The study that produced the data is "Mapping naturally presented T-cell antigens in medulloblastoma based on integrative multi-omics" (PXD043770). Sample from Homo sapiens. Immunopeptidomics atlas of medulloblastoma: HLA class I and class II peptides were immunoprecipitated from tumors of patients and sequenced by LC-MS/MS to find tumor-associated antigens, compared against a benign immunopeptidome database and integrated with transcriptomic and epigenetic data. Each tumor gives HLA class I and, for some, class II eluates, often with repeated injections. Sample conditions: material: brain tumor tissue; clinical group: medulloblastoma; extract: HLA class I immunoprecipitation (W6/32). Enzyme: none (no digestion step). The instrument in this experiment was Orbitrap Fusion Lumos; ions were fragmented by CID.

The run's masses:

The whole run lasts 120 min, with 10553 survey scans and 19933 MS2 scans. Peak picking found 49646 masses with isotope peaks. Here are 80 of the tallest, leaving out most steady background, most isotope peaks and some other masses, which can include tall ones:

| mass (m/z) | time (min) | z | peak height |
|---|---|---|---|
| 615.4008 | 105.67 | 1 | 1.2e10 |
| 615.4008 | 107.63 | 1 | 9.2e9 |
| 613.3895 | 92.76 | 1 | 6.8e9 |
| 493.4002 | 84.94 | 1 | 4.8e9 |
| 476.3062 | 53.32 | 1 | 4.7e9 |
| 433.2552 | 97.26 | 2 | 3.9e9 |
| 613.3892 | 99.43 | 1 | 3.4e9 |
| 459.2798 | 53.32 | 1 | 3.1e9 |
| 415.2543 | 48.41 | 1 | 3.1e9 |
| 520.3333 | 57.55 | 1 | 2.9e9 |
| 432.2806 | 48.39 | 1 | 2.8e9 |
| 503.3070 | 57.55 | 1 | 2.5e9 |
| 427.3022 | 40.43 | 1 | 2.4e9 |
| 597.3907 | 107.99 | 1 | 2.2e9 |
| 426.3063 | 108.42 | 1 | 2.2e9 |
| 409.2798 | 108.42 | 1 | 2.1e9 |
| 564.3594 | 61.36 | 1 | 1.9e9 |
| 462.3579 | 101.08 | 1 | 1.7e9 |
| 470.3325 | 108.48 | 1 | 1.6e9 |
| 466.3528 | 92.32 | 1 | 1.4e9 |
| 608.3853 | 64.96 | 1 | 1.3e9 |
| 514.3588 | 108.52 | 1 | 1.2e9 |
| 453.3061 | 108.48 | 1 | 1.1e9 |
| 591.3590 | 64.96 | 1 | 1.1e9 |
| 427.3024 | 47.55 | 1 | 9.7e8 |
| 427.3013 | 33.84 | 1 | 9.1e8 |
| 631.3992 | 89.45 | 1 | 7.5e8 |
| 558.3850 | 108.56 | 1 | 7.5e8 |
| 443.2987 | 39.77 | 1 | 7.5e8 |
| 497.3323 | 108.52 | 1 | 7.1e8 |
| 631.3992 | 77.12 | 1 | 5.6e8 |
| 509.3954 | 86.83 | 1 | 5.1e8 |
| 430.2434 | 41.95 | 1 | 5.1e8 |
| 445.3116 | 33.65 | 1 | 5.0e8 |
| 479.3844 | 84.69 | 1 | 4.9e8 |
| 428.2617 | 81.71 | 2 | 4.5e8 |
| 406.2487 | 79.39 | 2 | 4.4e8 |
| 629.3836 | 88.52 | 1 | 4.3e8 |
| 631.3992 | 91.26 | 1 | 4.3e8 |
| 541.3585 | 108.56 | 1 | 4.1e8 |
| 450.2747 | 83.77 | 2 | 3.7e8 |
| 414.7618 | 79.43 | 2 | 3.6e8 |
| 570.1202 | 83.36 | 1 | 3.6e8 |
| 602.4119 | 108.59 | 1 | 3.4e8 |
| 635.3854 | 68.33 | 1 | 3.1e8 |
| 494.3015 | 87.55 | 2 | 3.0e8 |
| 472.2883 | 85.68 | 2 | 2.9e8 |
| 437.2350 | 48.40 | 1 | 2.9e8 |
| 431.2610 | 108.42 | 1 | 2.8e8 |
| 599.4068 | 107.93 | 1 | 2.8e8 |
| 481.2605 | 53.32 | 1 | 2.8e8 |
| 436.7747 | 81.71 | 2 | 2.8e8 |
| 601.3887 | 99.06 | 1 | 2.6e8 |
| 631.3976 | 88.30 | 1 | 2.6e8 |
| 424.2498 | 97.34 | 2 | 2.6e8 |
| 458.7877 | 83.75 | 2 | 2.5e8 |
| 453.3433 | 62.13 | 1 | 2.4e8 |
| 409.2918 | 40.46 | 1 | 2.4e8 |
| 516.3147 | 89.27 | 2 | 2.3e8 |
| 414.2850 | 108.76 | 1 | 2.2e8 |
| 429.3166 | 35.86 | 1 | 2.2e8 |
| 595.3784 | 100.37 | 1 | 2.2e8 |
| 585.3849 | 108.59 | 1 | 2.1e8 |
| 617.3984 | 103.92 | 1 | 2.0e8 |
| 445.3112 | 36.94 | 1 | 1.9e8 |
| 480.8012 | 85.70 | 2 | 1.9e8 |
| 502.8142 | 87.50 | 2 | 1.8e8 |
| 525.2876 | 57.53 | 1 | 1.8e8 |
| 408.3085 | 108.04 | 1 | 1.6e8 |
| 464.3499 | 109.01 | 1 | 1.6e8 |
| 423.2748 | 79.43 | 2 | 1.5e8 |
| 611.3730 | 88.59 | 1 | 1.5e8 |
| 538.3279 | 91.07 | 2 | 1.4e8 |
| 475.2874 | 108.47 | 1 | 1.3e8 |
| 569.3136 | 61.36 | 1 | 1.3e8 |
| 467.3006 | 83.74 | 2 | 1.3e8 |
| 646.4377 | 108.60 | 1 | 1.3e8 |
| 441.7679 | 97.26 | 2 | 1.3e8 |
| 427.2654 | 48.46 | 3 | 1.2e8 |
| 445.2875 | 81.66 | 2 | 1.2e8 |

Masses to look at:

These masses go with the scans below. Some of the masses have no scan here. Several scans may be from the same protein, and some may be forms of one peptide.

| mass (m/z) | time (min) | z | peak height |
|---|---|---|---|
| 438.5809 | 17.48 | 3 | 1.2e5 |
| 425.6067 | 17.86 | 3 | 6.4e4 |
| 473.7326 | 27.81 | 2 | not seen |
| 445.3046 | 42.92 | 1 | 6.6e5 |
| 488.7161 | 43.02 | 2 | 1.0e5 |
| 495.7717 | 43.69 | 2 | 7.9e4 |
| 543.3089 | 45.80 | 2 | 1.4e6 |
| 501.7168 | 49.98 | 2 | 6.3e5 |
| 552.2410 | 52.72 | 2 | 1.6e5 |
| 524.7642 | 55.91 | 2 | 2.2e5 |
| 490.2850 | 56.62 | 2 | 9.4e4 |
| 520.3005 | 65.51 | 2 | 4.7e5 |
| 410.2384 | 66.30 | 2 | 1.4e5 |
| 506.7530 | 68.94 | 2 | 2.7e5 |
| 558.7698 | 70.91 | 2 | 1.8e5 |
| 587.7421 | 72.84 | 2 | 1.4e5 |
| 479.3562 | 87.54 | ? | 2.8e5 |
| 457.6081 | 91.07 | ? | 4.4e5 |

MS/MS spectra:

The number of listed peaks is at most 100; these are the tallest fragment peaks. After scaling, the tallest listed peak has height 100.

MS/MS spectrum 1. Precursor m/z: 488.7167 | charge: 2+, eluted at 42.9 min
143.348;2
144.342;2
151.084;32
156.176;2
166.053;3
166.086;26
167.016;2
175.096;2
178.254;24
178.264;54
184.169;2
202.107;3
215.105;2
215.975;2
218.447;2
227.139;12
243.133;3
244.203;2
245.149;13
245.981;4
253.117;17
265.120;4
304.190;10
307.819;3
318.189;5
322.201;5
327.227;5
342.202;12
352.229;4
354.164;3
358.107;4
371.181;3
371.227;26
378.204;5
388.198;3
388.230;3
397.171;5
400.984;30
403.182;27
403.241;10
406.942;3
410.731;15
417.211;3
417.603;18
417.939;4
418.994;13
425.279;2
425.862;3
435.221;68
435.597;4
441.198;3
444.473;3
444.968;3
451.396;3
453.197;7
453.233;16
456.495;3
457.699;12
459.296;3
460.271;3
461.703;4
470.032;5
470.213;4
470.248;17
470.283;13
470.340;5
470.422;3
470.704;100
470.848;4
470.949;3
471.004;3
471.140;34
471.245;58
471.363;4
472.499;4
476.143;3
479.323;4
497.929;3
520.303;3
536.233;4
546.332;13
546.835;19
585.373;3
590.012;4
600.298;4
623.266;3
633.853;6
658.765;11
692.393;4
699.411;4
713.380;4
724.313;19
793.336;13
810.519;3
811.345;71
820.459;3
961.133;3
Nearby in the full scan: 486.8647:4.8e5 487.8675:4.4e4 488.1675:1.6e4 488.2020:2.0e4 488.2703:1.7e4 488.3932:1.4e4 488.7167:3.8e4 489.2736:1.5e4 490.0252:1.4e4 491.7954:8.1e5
Explained peaks: 166.086 [y1]; 253.117 [y2]; 354.164 [y3]; 441.198 [y4]; 536.233 [b5]; 623.266 [b6]; 724.313 [b7]; 811.345 [b8]; 793.336 [b8-18]
Possible identities:
1) YPTSSSTSF (confidence 98%)
Protein: Emerin (EMD, P50402)

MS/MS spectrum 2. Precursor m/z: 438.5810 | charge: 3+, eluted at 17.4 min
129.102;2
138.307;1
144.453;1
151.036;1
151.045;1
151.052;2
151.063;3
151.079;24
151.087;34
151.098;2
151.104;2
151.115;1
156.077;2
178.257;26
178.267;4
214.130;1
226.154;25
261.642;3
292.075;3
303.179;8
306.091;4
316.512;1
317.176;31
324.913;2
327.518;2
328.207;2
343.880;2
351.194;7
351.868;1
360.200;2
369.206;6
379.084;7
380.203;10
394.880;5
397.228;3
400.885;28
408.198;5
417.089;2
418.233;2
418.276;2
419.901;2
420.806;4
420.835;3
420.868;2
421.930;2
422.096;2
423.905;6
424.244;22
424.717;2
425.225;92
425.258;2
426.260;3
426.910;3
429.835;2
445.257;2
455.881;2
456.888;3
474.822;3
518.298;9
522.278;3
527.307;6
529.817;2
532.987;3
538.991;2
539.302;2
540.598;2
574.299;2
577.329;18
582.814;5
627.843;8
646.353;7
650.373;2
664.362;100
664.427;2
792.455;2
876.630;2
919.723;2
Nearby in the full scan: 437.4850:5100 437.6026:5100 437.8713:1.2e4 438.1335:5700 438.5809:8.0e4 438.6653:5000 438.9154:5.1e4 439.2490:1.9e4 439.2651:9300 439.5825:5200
Explained peaks: 577.329 [y5]; 664.362 [y6]; 792.455 [y7]; 445.257 [y8(2+)]; 214.130 [b2]; 425.225 [b4]; 522.278 [b5]; 261.642 [b5(2+)]; 650.373 [b6]; 369.206 [b7(2+)]; 646.353 [y6-18]; 408.198 [b4-17]; 317.176 [b6-17(2+)]; 360.200 [b7-18(2+)]; 582.814 [b11-18(2+)]; 397.228 [a4]; 226.154 [PK internal]
Possible identities:
1) RGPNPKSSRTTL (confidence 90%)
Protein: Nucleolar transcription factor 1 (UBTF, P17480)

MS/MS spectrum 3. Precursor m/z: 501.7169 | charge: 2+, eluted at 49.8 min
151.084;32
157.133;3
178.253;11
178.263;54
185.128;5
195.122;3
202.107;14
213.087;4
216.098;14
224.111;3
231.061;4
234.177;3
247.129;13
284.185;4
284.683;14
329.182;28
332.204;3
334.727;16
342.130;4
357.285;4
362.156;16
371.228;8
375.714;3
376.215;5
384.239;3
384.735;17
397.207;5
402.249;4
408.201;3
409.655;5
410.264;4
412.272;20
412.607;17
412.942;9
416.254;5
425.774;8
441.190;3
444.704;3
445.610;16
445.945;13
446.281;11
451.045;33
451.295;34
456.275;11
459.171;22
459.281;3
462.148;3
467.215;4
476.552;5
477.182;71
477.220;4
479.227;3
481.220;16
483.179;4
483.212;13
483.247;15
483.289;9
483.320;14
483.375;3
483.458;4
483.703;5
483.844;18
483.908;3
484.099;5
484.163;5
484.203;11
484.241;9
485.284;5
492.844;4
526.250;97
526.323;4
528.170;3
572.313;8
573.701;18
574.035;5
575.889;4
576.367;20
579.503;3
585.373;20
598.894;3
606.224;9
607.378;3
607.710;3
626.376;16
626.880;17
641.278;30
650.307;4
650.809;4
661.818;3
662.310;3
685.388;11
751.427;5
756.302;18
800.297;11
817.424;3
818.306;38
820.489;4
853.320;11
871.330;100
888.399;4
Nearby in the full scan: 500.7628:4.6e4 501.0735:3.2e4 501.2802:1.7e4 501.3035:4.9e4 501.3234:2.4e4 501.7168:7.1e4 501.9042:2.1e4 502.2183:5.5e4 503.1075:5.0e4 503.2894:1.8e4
Explained peaks: 247.129 [y2]; 362.156 [y3]; 477.182 [y4]; 606.224 [y5]; 818.306 [y7]; 185.128 [b2]; 397.207 [b4]; 526.250 [b5]; 641.278 [b6]; 756.302 [b7]; 871.330 [b8]; 459.171 [y4-18]; 800.297 [y7-18]; 853.320 [b8-18]; 157.133 [a2]; 342.130 [PDE internal]
Possible identities:
1) ALPDEDDDL (confidence 99%)
Protein: GTP-binding nuclear protein Ran (RAN, P62826)

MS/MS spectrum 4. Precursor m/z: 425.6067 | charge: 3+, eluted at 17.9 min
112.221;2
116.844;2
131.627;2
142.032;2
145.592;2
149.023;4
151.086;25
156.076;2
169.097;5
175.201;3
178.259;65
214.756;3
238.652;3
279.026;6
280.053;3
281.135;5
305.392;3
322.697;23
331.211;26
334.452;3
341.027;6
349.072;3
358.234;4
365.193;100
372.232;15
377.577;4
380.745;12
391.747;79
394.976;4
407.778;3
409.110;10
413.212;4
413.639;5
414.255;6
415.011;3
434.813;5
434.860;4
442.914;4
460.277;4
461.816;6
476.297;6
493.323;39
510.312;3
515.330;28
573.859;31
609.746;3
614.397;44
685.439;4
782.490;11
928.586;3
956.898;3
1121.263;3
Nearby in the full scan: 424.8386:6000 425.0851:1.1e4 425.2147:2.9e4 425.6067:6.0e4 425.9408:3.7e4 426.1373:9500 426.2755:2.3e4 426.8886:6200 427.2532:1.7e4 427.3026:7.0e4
Explained peaks: 515.330 [y4]; 614.397 [y5]; 685.439 [y6]; 782.490 [y7]; 391.747 [y7(2+)]; 460.277 [y8(2+)]; 573.859 [y10(2+)]; 493.323 [b4]; 331.211 [b6(2+)]; 380.745 [b7(2+)]; 476.297 [b4-17]; 238.652 [b4-17(2+)]; 322.697 [b6-17(2+)]; 372.232 [b7-17(2+)]; 169.097 [PA internal]
Possible identities:
1) KKVHPAVVIRQ (confidence 99%)
Protein: Large ribosomal subunit protein uL14 (RPL23, P62829)

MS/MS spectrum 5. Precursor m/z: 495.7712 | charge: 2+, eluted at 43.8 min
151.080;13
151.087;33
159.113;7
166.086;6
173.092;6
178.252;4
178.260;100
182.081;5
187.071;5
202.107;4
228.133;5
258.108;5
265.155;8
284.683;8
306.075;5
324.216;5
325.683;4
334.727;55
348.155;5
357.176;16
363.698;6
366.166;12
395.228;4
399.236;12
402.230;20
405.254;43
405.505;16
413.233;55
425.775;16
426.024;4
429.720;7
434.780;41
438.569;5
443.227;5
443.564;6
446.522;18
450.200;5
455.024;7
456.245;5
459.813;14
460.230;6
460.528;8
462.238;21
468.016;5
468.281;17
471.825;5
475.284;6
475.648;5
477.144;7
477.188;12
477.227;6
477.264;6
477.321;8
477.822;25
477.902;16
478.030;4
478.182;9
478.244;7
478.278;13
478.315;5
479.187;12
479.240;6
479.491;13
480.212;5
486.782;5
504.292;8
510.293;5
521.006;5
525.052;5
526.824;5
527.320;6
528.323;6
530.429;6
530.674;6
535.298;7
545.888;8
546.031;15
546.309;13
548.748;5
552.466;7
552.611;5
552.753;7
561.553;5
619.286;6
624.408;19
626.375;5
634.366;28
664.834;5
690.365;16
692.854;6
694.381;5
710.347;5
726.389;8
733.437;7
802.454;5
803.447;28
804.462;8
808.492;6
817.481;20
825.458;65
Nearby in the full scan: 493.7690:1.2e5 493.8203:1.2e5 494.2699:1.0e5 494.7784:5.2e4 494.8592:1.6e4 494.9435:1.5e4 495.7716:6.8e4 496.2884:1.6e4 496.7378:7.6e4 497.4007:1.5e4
Explained peaks: 166.086 [y1]; 265.155 [y2]; 535.298 [y4]; 634.366 [y5]; 733.437 [y6]; 187.071 [b2]; 258.108 [b3]; 357.176 [b4]; 456.245 [b5]; 726.389 [b7]; 363.698 [b7(2+)]; 825.458 [b8]; 413.233 [b8(2+)]
Possible identities:
1) GEAVVNRVF (confidence 99%)
Protein: Proteasome subunit beta type-9 (PSMB9, P28065)

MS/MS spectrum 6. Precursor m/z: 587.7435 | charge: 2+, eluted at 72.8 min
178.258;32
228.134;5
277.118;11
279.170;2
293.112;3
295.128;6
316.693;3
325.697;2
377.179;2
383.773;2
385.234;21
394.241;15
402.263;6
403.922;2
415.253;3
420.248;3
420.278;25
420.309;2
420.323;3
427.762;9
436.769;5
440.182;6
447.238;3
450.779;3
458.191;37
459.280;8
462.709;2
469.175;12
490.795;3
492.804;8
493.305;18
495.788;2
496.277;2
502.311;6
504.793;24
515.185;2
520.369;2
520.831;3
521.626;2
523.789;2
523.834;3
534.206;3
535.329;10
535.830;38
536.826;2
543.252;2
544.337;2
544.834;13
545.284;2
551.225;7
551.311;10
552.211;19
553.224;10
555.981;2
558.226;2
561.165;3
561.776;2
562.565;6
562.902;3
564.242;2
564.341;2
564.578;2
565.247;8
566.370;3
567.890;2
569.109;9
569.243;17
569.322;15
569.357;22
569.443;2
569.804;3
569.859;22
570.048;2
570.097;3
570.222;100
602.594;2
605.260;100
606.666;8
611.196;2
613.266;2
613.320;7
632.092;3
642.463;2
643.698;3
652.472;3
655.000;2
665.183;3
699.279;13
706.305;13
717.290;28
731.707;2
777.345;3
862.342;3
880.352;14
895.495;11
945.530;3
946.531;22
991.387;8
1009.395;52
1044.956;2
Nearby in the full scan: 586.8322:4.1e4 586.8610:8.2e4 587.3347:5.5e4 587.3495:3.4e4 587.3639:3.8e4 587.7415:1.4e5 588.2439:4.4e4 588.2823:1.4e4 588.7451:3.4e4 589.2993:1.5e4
Explained peaks: 295.128 [y2]; 458.191 [y3]; 605.260 [y4]; 706.305 [y5]; 777.345 [y6]; 469.175 [b4]; 570.222 [b5]; 717.290 [b6]; 880.352 [b7]; 1009.395 [b8]; 277.118 [y2-18]; 440.182 [y3-18]; 552.211 [b5-18]; 699.279 [b6-18]; 862.342 [b7-18]; 991.387 [b8-18]; 293.112 [YE internal]
Possible identities:
1) SYM[Oxidation]ATFYEF (confidence 99%)
Protein: Ras GTPase-activating protein 3 (RASA3, Q14644)

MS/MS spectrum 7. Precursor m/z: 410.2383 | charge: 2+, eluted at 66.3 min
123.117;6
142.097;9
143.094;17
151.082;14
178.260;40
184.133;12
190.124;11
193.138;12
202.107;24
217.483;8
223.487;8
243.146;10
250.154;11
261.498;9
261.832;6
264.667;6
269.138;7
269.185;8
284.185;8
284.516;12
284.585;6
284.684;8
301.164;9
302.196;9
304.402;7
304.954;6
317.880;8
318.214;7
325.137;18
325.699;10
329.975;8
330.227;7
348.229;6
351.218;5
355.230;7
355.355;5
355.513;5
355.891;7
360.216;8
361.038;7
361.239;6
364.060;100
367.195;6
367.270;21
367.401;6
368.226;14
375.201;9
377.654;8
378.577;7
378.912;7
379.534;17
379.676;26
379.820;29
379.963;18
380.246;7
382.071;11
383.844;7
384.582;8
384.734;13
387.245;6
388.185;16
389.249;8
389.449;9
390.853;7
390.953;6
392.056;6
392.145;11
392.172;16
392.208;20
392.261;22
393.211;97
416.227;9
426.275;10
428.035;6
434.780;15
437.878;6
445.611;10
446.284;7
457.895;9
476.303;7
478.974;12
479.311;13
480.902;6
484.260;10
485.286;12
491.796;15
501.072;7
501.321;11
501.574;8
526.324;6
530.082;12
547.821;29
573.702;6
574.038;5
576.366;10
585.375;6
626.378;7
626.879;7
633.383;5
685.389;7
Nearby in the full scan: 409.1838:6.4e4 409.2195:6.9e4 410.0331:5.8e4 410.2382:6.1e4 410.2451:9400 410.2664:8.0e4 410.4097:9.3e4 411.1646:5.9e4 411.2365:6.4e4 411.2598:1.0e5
Explained peaks: -
Possible identities: unidentified

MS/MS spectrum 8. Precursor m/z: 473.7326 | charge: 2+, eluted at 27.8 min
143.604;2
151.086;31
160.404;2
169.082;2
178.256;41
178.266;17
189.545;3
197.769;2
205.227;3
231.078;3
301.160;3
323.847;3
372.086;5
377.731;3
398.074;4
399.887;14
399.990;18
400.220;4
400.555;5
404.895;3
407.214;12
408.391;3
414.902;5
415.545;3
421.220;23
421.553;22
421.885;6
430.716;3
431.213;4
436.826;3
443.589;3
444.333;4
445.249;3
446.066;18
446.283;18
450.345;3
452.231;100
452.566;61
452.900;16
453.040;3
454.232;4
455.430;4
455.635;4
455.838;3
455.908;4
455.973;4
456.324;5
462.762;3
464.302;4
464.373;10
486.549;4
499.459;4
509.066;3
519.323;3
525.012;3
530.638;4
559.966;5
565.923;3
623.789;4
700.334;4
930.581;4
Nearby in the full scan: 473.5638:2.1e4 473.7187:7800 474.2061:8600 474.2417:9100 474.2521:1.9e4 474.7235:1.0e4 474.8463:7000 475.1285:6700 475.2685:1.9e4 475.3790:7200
Explained peaks: -
Possible identities: unassigned

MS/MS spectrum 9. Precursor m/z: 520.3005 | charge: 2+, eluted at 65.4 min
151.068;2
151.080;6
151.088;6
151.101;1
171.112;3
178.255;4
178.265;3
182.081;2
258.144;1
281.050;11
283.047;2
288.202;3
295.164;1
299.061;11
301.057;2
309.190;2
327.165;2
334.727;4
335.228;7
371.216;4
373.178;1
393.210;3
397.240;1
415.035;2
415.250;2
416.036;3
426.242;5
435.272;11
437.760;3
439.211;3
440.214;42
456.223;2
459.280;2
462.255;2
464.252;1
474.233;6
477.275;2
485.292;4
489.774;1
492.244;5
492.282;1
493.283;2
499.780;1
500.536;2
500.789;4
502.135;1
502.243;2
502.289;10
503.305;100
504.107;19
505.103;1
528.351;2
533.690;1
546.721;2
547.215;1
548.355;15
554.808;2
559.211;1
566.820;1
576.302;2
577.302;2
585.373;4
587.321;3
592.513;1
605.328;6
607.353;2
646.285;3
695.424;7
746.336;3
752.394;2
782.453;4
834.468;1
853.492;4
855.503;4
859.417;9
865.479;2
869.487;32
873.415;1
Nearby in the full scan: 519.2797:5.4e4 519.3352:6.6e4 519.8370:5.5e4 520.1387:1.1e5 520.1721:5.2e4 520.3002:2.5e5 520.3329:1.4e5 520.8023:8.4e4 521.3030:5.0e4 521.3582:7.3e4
Explained peaks: 288.202 [y2]; 435.272 [y3]; 548.355 [y4]; 695.424 [y5]; 782.453 [y6]; 869.487 [y7]; 171.112 [b2]; 258.144 [b3]; 492.244 [b5]; 605.328 [b6]; 752.394 [b7]; 865.479 [b8]; 426.242 [y7-18(2+)]; 327.165 [b4-18]; 474.233 [b5-18]; 587.321 [b6-18]; 464.252 [a5]
Possible identities:
1) AVSSFIFLR (confidence 99%)
Protein: Ras GTPase-activating protein 3 (RASA3, Q14644)

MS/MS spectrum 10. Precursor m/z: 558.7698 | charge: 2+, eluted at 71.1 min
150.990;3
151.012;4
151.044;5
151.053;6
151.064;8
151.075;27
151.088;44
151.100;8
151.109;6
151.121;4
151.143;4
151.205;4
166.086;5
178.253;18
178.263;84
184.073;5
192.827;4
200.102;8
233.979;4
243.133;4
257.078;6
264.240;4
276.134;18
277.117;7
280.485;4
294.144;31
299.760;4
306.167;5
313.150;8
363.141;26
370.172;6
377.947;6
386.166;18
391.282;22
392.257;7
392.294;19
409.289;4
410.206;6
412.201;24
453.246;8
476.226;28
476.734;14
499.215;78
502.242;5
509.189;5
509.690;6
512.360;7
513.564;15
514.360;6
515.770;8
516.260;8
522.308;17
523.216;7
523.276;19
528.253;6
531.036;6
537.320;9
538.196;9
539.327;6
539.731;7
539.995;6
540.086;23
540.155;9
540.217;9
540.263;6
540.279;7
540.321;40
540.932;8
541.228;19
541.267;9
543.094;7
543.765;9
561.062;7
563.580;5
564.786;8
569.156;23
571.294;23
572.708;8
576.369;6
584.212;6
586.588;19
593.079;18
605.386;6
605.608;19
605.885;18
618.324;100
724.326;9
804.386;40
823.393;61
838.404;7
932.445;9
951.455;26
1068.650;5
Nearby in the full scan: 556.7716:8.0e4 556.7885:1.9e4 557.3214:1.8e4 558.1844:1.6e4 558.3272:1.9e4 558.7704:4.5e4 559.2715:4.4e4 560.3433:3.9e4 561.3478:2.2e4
Explained peaks: 166.086 [y1]; 294.144 [y2]; 618.324 [y5]; 804.386 [y7]; 932.445 [y8]; 313.150 [b3]; 370.172 [b4]; 499.215 [b5]; 724.326 [b7]; 823.393 [b8]; 951.455 [b9]; 276.134 [y2-18]; 277.117 [y2-17]; 386.166 [AQGE internal]; 453.246 [PQVQ internal]
Possible identities:
1) [Acetyl]-AAQGEPQVQF (confidence 99%)
Protein: GTP-binding nuclear protein Ran (RAN, P62826)

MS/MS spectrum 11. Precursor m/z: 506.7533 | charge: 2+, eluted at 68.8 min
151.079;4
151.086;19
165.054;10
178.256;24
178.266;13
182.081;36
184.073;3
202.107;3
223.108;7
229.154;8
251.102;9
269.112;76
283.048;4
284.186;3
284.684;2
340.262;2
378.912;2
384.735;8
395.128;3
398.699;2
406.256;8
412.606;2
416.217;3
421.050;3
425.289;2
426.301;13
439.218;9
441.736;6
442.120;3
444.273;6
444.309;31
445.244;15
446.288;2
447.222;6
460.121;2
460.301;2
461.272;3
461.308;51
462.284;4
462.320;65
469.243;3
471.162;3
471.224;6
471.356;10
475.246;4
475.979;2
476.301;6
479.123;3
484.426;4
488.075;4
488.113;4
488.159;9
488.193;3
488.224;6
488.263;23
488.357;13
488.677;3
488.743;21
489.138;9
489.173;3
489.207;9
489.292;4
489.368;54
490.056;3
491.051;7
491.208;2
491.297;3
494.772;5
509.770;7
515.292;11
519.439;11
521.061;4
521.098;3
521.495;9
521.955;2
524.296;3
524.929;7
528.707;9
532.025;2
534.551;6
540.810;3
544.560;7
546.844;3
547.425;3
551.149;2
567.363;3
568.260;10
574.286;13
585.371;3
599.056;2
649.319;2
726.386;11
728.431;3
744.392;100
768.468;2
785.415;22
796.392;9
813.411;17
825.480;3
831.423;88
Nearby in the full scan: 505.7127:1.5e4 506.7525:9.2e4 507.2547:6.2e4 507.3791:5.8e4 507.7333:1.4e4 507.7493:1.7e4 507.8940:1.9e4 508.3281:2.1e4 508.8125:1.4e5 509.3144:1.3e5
Explained peaks: 182.081 [y1]; 269.112 [y2]; 439.218 [y4]; 568.260 [y5]; 445.244 [b4]; 574.286 [b5]; 744.392 [b7]; 831.423 [b8]; 251.102 [y2-18]; 649.319 [y6-18]; 796.392 [y7-18]; 726.386 [b7-18]; 813.411 [b8-18]
Possible identities:
1) TPFVEGLSY (confidence 99%)
Protein: Protein Tob2 (TOB2, Q14106)

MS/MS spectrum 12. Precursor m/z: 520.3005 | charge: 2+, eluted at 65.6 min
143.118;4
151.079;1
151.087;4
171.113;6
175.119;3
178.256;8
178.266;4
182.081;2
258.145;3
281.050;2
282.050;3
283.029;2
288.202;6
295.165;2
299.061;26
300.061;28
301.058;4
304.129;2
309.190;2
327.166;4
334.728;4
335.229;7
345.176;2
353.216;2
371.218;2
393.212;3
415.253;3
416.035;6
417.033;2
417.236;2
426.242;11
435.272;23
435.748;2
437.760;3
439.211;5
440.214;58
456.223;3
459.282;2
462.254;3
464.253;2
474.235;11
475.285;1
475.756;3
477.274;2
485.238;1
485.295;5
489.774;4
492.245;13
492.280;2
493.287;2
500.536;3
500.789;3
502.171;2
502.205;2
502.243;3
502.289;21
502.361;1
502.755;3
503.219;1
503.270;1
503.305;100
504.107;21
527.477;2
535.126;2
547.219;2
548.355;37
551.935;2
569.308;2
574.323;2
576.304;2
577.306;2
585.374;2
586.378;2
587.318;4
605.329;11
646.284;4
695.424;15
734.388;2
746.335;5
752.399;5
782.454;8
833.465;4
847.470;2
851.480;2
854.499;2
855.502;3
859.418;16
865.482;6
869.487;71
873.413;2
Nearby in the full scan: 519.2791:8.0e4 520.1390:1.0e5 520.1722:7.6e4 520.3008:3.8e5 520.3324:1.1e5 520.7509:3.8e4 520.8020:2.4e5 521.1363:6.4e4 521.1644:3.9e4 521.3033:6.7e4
Same precursor as scan 9 and at about the same time. The peaks in common include scan 9's b7, b8, y2, y3, y4, y5, y6 and y7.
Explained peaks: 175.119 [y1]; 288.202 [y2]; 435.272 [y3]; 548.355 [y4]; 695.424 [y5]; 782.454 [y6]; 869.487 [y7]; 171.113 [b2]; 258.145 [b3]; 345.176 [b4]; 492.245 [b5]; 605.329 [b6]; 752.399 [b7]; 865.482 [b8]; 851.480 [y7-18]; 426.242 [y7-18(2+)]; 327.166 [b4-18]; 474.235 [b5-18]; 587.318 [b6-18]; 734.388 [b7-18]; 847.470 [b8-18]; 143.118 [a2]; 464.253 [a5]
Possible identities:
1) AVSSFIFLR (confidence 99%)
Protein: Ras GTPase-activating protein 3 (RASA3, Q14644)

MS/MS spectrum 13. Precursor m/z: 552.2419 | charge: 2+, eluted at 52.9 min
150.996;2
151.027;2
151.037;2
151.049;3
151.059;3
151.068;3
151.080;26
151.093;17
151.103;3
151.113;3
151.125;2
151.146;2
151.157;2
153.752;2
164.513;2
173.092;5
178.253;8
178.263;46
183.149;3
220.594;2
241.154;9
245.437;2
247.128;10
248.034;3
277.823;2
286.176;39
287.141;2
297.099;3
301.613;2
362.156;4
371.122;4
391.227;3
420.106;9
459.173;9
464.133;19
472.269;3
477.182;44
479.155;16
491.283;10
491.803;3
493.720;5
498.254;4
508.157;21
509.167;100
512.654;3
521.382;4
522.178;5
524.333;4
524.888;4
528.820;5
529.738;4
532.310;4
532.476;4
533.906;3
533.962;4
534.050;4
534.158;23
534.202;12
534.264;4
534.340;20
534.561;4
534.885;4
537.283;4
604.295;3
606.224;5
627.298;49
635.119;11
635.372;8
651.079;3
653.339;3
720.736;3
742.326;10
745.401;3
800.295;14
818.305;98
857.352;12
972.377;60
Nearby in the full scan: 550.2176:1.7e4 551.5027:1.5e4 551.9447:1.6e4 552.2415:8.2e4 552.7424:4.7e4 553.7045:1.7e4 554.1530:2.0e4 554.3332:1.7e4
Compared with scan 3, this peptide measures about 101.05 Da heavier. Recurring here: scan 3's y2, y3, y4, y5 and y7. Moved by the same mass: that scan's b2 to 286.176 (b3 here), b4 to 498.254 (b5 here), b5 to 627.298 (b6 here), b6 to 742.326 (b7 here), b7 to 857.352 (b8 here).
Explained peaks: 247.128 [y2]; 362.156 [y3]; 477.182 [y4]; 606.224 [y5]; 818.305 [y7]; 173.092 [b2]; 286.176 [b3]; 498.254 [b5]; 627.298 [b6]; 742.326 [b7]; 857.352 [b8]; 972.377 [b9]; 459.173 [y4-18]; 800.295 [y7-18]
Possible identities:
1) TALPDEDDDL (confidence 99%)
Protein: GTP-binding nuclear protein Ran (RAN, P62826)

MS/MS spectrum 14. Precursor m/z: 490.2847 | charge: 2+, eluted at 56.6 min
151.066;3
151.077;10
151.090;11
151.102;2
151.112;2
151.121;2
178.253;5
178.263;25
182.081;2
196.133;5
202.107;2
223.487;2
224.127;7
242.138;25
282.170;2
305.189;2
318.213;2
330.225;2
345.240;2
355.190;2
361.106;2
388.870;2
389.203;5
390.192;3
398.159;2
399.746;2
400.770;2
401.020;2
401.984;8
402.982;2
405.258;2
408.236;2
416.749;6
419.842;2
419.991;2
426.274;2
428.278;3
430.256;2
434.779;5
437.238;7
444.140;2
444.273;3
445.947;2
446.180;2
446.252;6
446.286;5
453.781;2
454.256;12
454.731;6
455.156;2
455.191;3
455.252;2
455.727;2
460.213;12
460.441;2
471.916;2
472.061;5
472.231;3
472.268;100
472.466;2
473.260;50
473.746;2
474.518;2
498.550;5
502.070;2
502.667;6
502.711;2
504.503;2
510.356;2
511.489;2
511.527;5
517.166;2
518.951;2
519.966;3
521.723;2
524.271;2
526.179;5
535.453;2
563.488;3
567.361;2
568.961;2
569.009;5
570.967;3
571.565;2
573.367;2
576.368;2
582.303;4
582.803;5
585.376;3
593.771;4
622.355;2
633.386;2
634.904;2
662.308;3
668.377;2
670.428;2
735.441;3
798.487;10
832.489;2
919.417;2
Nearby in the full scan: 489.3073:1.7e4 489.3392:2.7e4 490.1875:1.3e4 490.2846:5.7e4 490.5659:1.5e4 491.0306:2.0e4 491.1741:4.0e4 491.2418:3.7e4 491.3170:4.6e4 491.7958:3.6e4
Explained peaks: 182.081 [y1]; 622.355 [y5]; 735.441 [y6]; 832.489 [y7]; 416.749 [y7(2+)]; 670.428 [b6]; 798.487 [b7]; 399.746 [b7(2+)]; 408.236 [y7-17(2+)]
Possible identities:
1) FPLKALQY (confidence 90%)
Protein: Phospholipid-transporting ATPase IA (ATP8A1, Q9Y2Q0)

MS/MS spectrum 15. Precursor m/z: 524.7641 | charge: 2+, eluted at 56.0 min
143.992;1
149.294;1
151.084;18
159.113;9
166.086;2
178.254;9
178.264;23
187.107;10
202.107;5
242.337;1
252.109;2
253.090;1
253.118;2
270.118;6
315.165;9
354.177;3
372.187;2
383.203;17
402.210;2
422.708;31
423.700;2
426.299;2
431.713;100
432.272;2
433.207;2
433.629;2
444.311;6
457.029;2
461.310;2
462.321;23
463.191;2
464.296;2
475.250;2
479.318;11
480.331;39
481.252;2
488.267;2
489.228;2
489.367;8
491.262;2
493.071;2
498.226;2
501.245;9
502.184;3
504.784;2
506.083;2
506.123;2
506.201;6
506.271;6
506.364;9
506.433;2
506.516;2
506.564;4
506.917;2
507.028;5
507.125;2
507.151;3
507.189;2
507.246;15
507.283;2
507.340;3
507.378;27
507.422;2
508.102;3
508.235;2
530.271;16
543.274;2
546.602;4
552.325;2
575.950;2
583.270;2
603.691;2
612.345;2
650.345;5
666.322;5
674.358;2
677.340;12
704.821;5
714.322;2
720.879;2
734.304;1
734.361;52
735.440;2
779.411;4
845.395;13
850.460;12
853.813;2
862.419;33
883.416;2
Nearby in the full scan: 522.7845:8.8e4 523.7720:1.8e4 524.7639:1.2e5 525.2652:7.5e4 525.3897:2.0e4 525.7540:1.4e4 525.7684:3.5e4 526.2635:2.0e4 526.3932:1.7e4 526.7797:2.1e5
Explained peaks: 270.118 [y2]; 383.203 [y3]; 530.271 [y4]; 677.340 [y5]; 734.361 [y6]; 862.419 [y7]; 431.713 [y7(2+)]; 481.252 [y8(2+)]; 187.107 [b2]; 315.165 [b3]; 372.187 [b4]; 666.322 [b6]; 779.411 [b7]; 252.109 [y2-18]; 253.090 [y2-17]; 845.395 [y7-17]; 354.177 [b4-18]; 501.245 [b5-18]; 159.113 [a2]
Possible identities:
1) SVQGFFLNH (confidence 99%)
Protein: Prostaglandin reductase 3 (PTGR3, Q8N4Q0)

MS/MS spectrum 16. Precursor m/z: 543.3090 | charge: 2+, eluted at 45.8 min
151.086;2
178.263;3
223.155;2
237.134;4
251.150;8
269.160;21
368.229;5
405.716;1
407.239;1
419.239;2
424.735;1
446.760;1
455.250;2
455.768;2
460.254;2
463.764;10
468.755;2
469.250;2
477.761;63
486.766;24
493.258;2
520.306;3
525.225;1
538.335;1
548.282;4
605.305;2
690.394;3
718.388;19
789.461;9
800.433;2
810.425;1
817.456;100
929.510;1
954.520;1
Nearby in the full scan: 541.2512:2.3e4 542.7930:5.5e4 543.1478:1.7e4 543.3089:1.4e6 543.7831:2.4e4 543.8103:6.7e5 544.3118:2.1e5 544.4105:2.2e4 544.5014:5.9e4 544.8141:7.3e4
Explained peaks: 269.160 [y2]; 368.229 [y3]; 538.335 [y5]; 929.510 [y8]; 419.239 [b3]; 548.282 [b4]; 605.305 [b5]; 718.388 [b6]; 817.456 [b7]; 954.520 [b8]; 477.761 [b8(2+)]; 251.150 [y2-18]; 800.433 [b7-17]; 468.755 [b8-18(2+)]; 469.250 [b8-17(2+)]; 690.394 [a6]; 789.461 [a7]; 237.134 [VH internal]; 407.239 [GIVH internal]
Possible identities:
1) RYVEGIVHL (confidence 99%)
Protein: Polyunsaturated fatty acid lipoxygenase ALOX12 (ALOX12, P18054)

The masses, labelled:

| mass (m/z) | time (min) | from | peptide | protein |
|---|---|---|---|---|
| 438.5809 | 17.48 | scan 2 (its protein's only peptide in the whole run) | RGPNPKSSRTTL | UBTF (rests on one peptide) |
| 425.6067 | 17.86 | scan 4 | KKVHPAVVIRQ | RPL23 |
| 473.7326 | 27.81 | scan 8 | not assigned | - |
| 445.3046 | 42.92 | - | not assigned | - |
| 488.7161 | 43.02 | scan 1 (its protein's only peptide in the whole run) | YPTSSSTSF | EMD (rests on one peptide) |
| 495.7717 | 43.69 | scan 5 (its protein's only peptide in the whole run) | GEAVVNRVF | PSMB9 (rests on one peptide) |
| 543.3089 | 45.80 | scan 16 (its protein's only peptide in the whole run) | RYVEGIVHL | ALOX12 (rests on one peptide) |
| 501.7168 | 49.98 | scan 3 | ALPDEDDDL | RAN |
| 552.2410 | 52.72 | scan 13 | TALPDEDDDL | RAN |
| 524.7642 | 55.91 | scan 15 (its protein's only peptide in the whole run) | SVQGFFLNH | PTGR3 (rests on one peptide) |
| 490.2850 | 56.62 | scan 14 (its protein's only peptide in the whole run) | FPLKALQY | ATP8A1 (rests on one peptide) |
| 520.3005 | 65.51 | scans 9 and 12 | AVSSFIFLR | RASA3 |
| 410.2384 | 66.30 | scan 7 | not assigned | - |
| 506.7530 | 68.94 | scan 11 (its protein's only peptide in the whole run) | TPFVEGLSY | TOB2 (rests on one peptide) |
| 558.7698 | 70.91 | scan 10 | [Acetyl]-AAQGEPQVQF | RAN |
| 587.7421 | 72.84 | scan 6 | SYM[Oxidation]ATFYEF | RASA3 |
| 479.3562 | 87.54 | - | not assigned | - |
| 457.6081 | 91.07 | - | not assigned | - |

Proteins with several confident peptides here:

- Scans 3, 10 and 13: 3 peptides of GTP-binding nuclear protein Ran (RAN, P62826). These scans cover residues 2-11 and 207-216 of its 216 residues.
- Scans 6, 9 and 12: 2 peptides of Ras GTPase-activating protein 3 (RASA3, Q14644). These scans cover residues 477-485 and 536-544 of its 834 residues.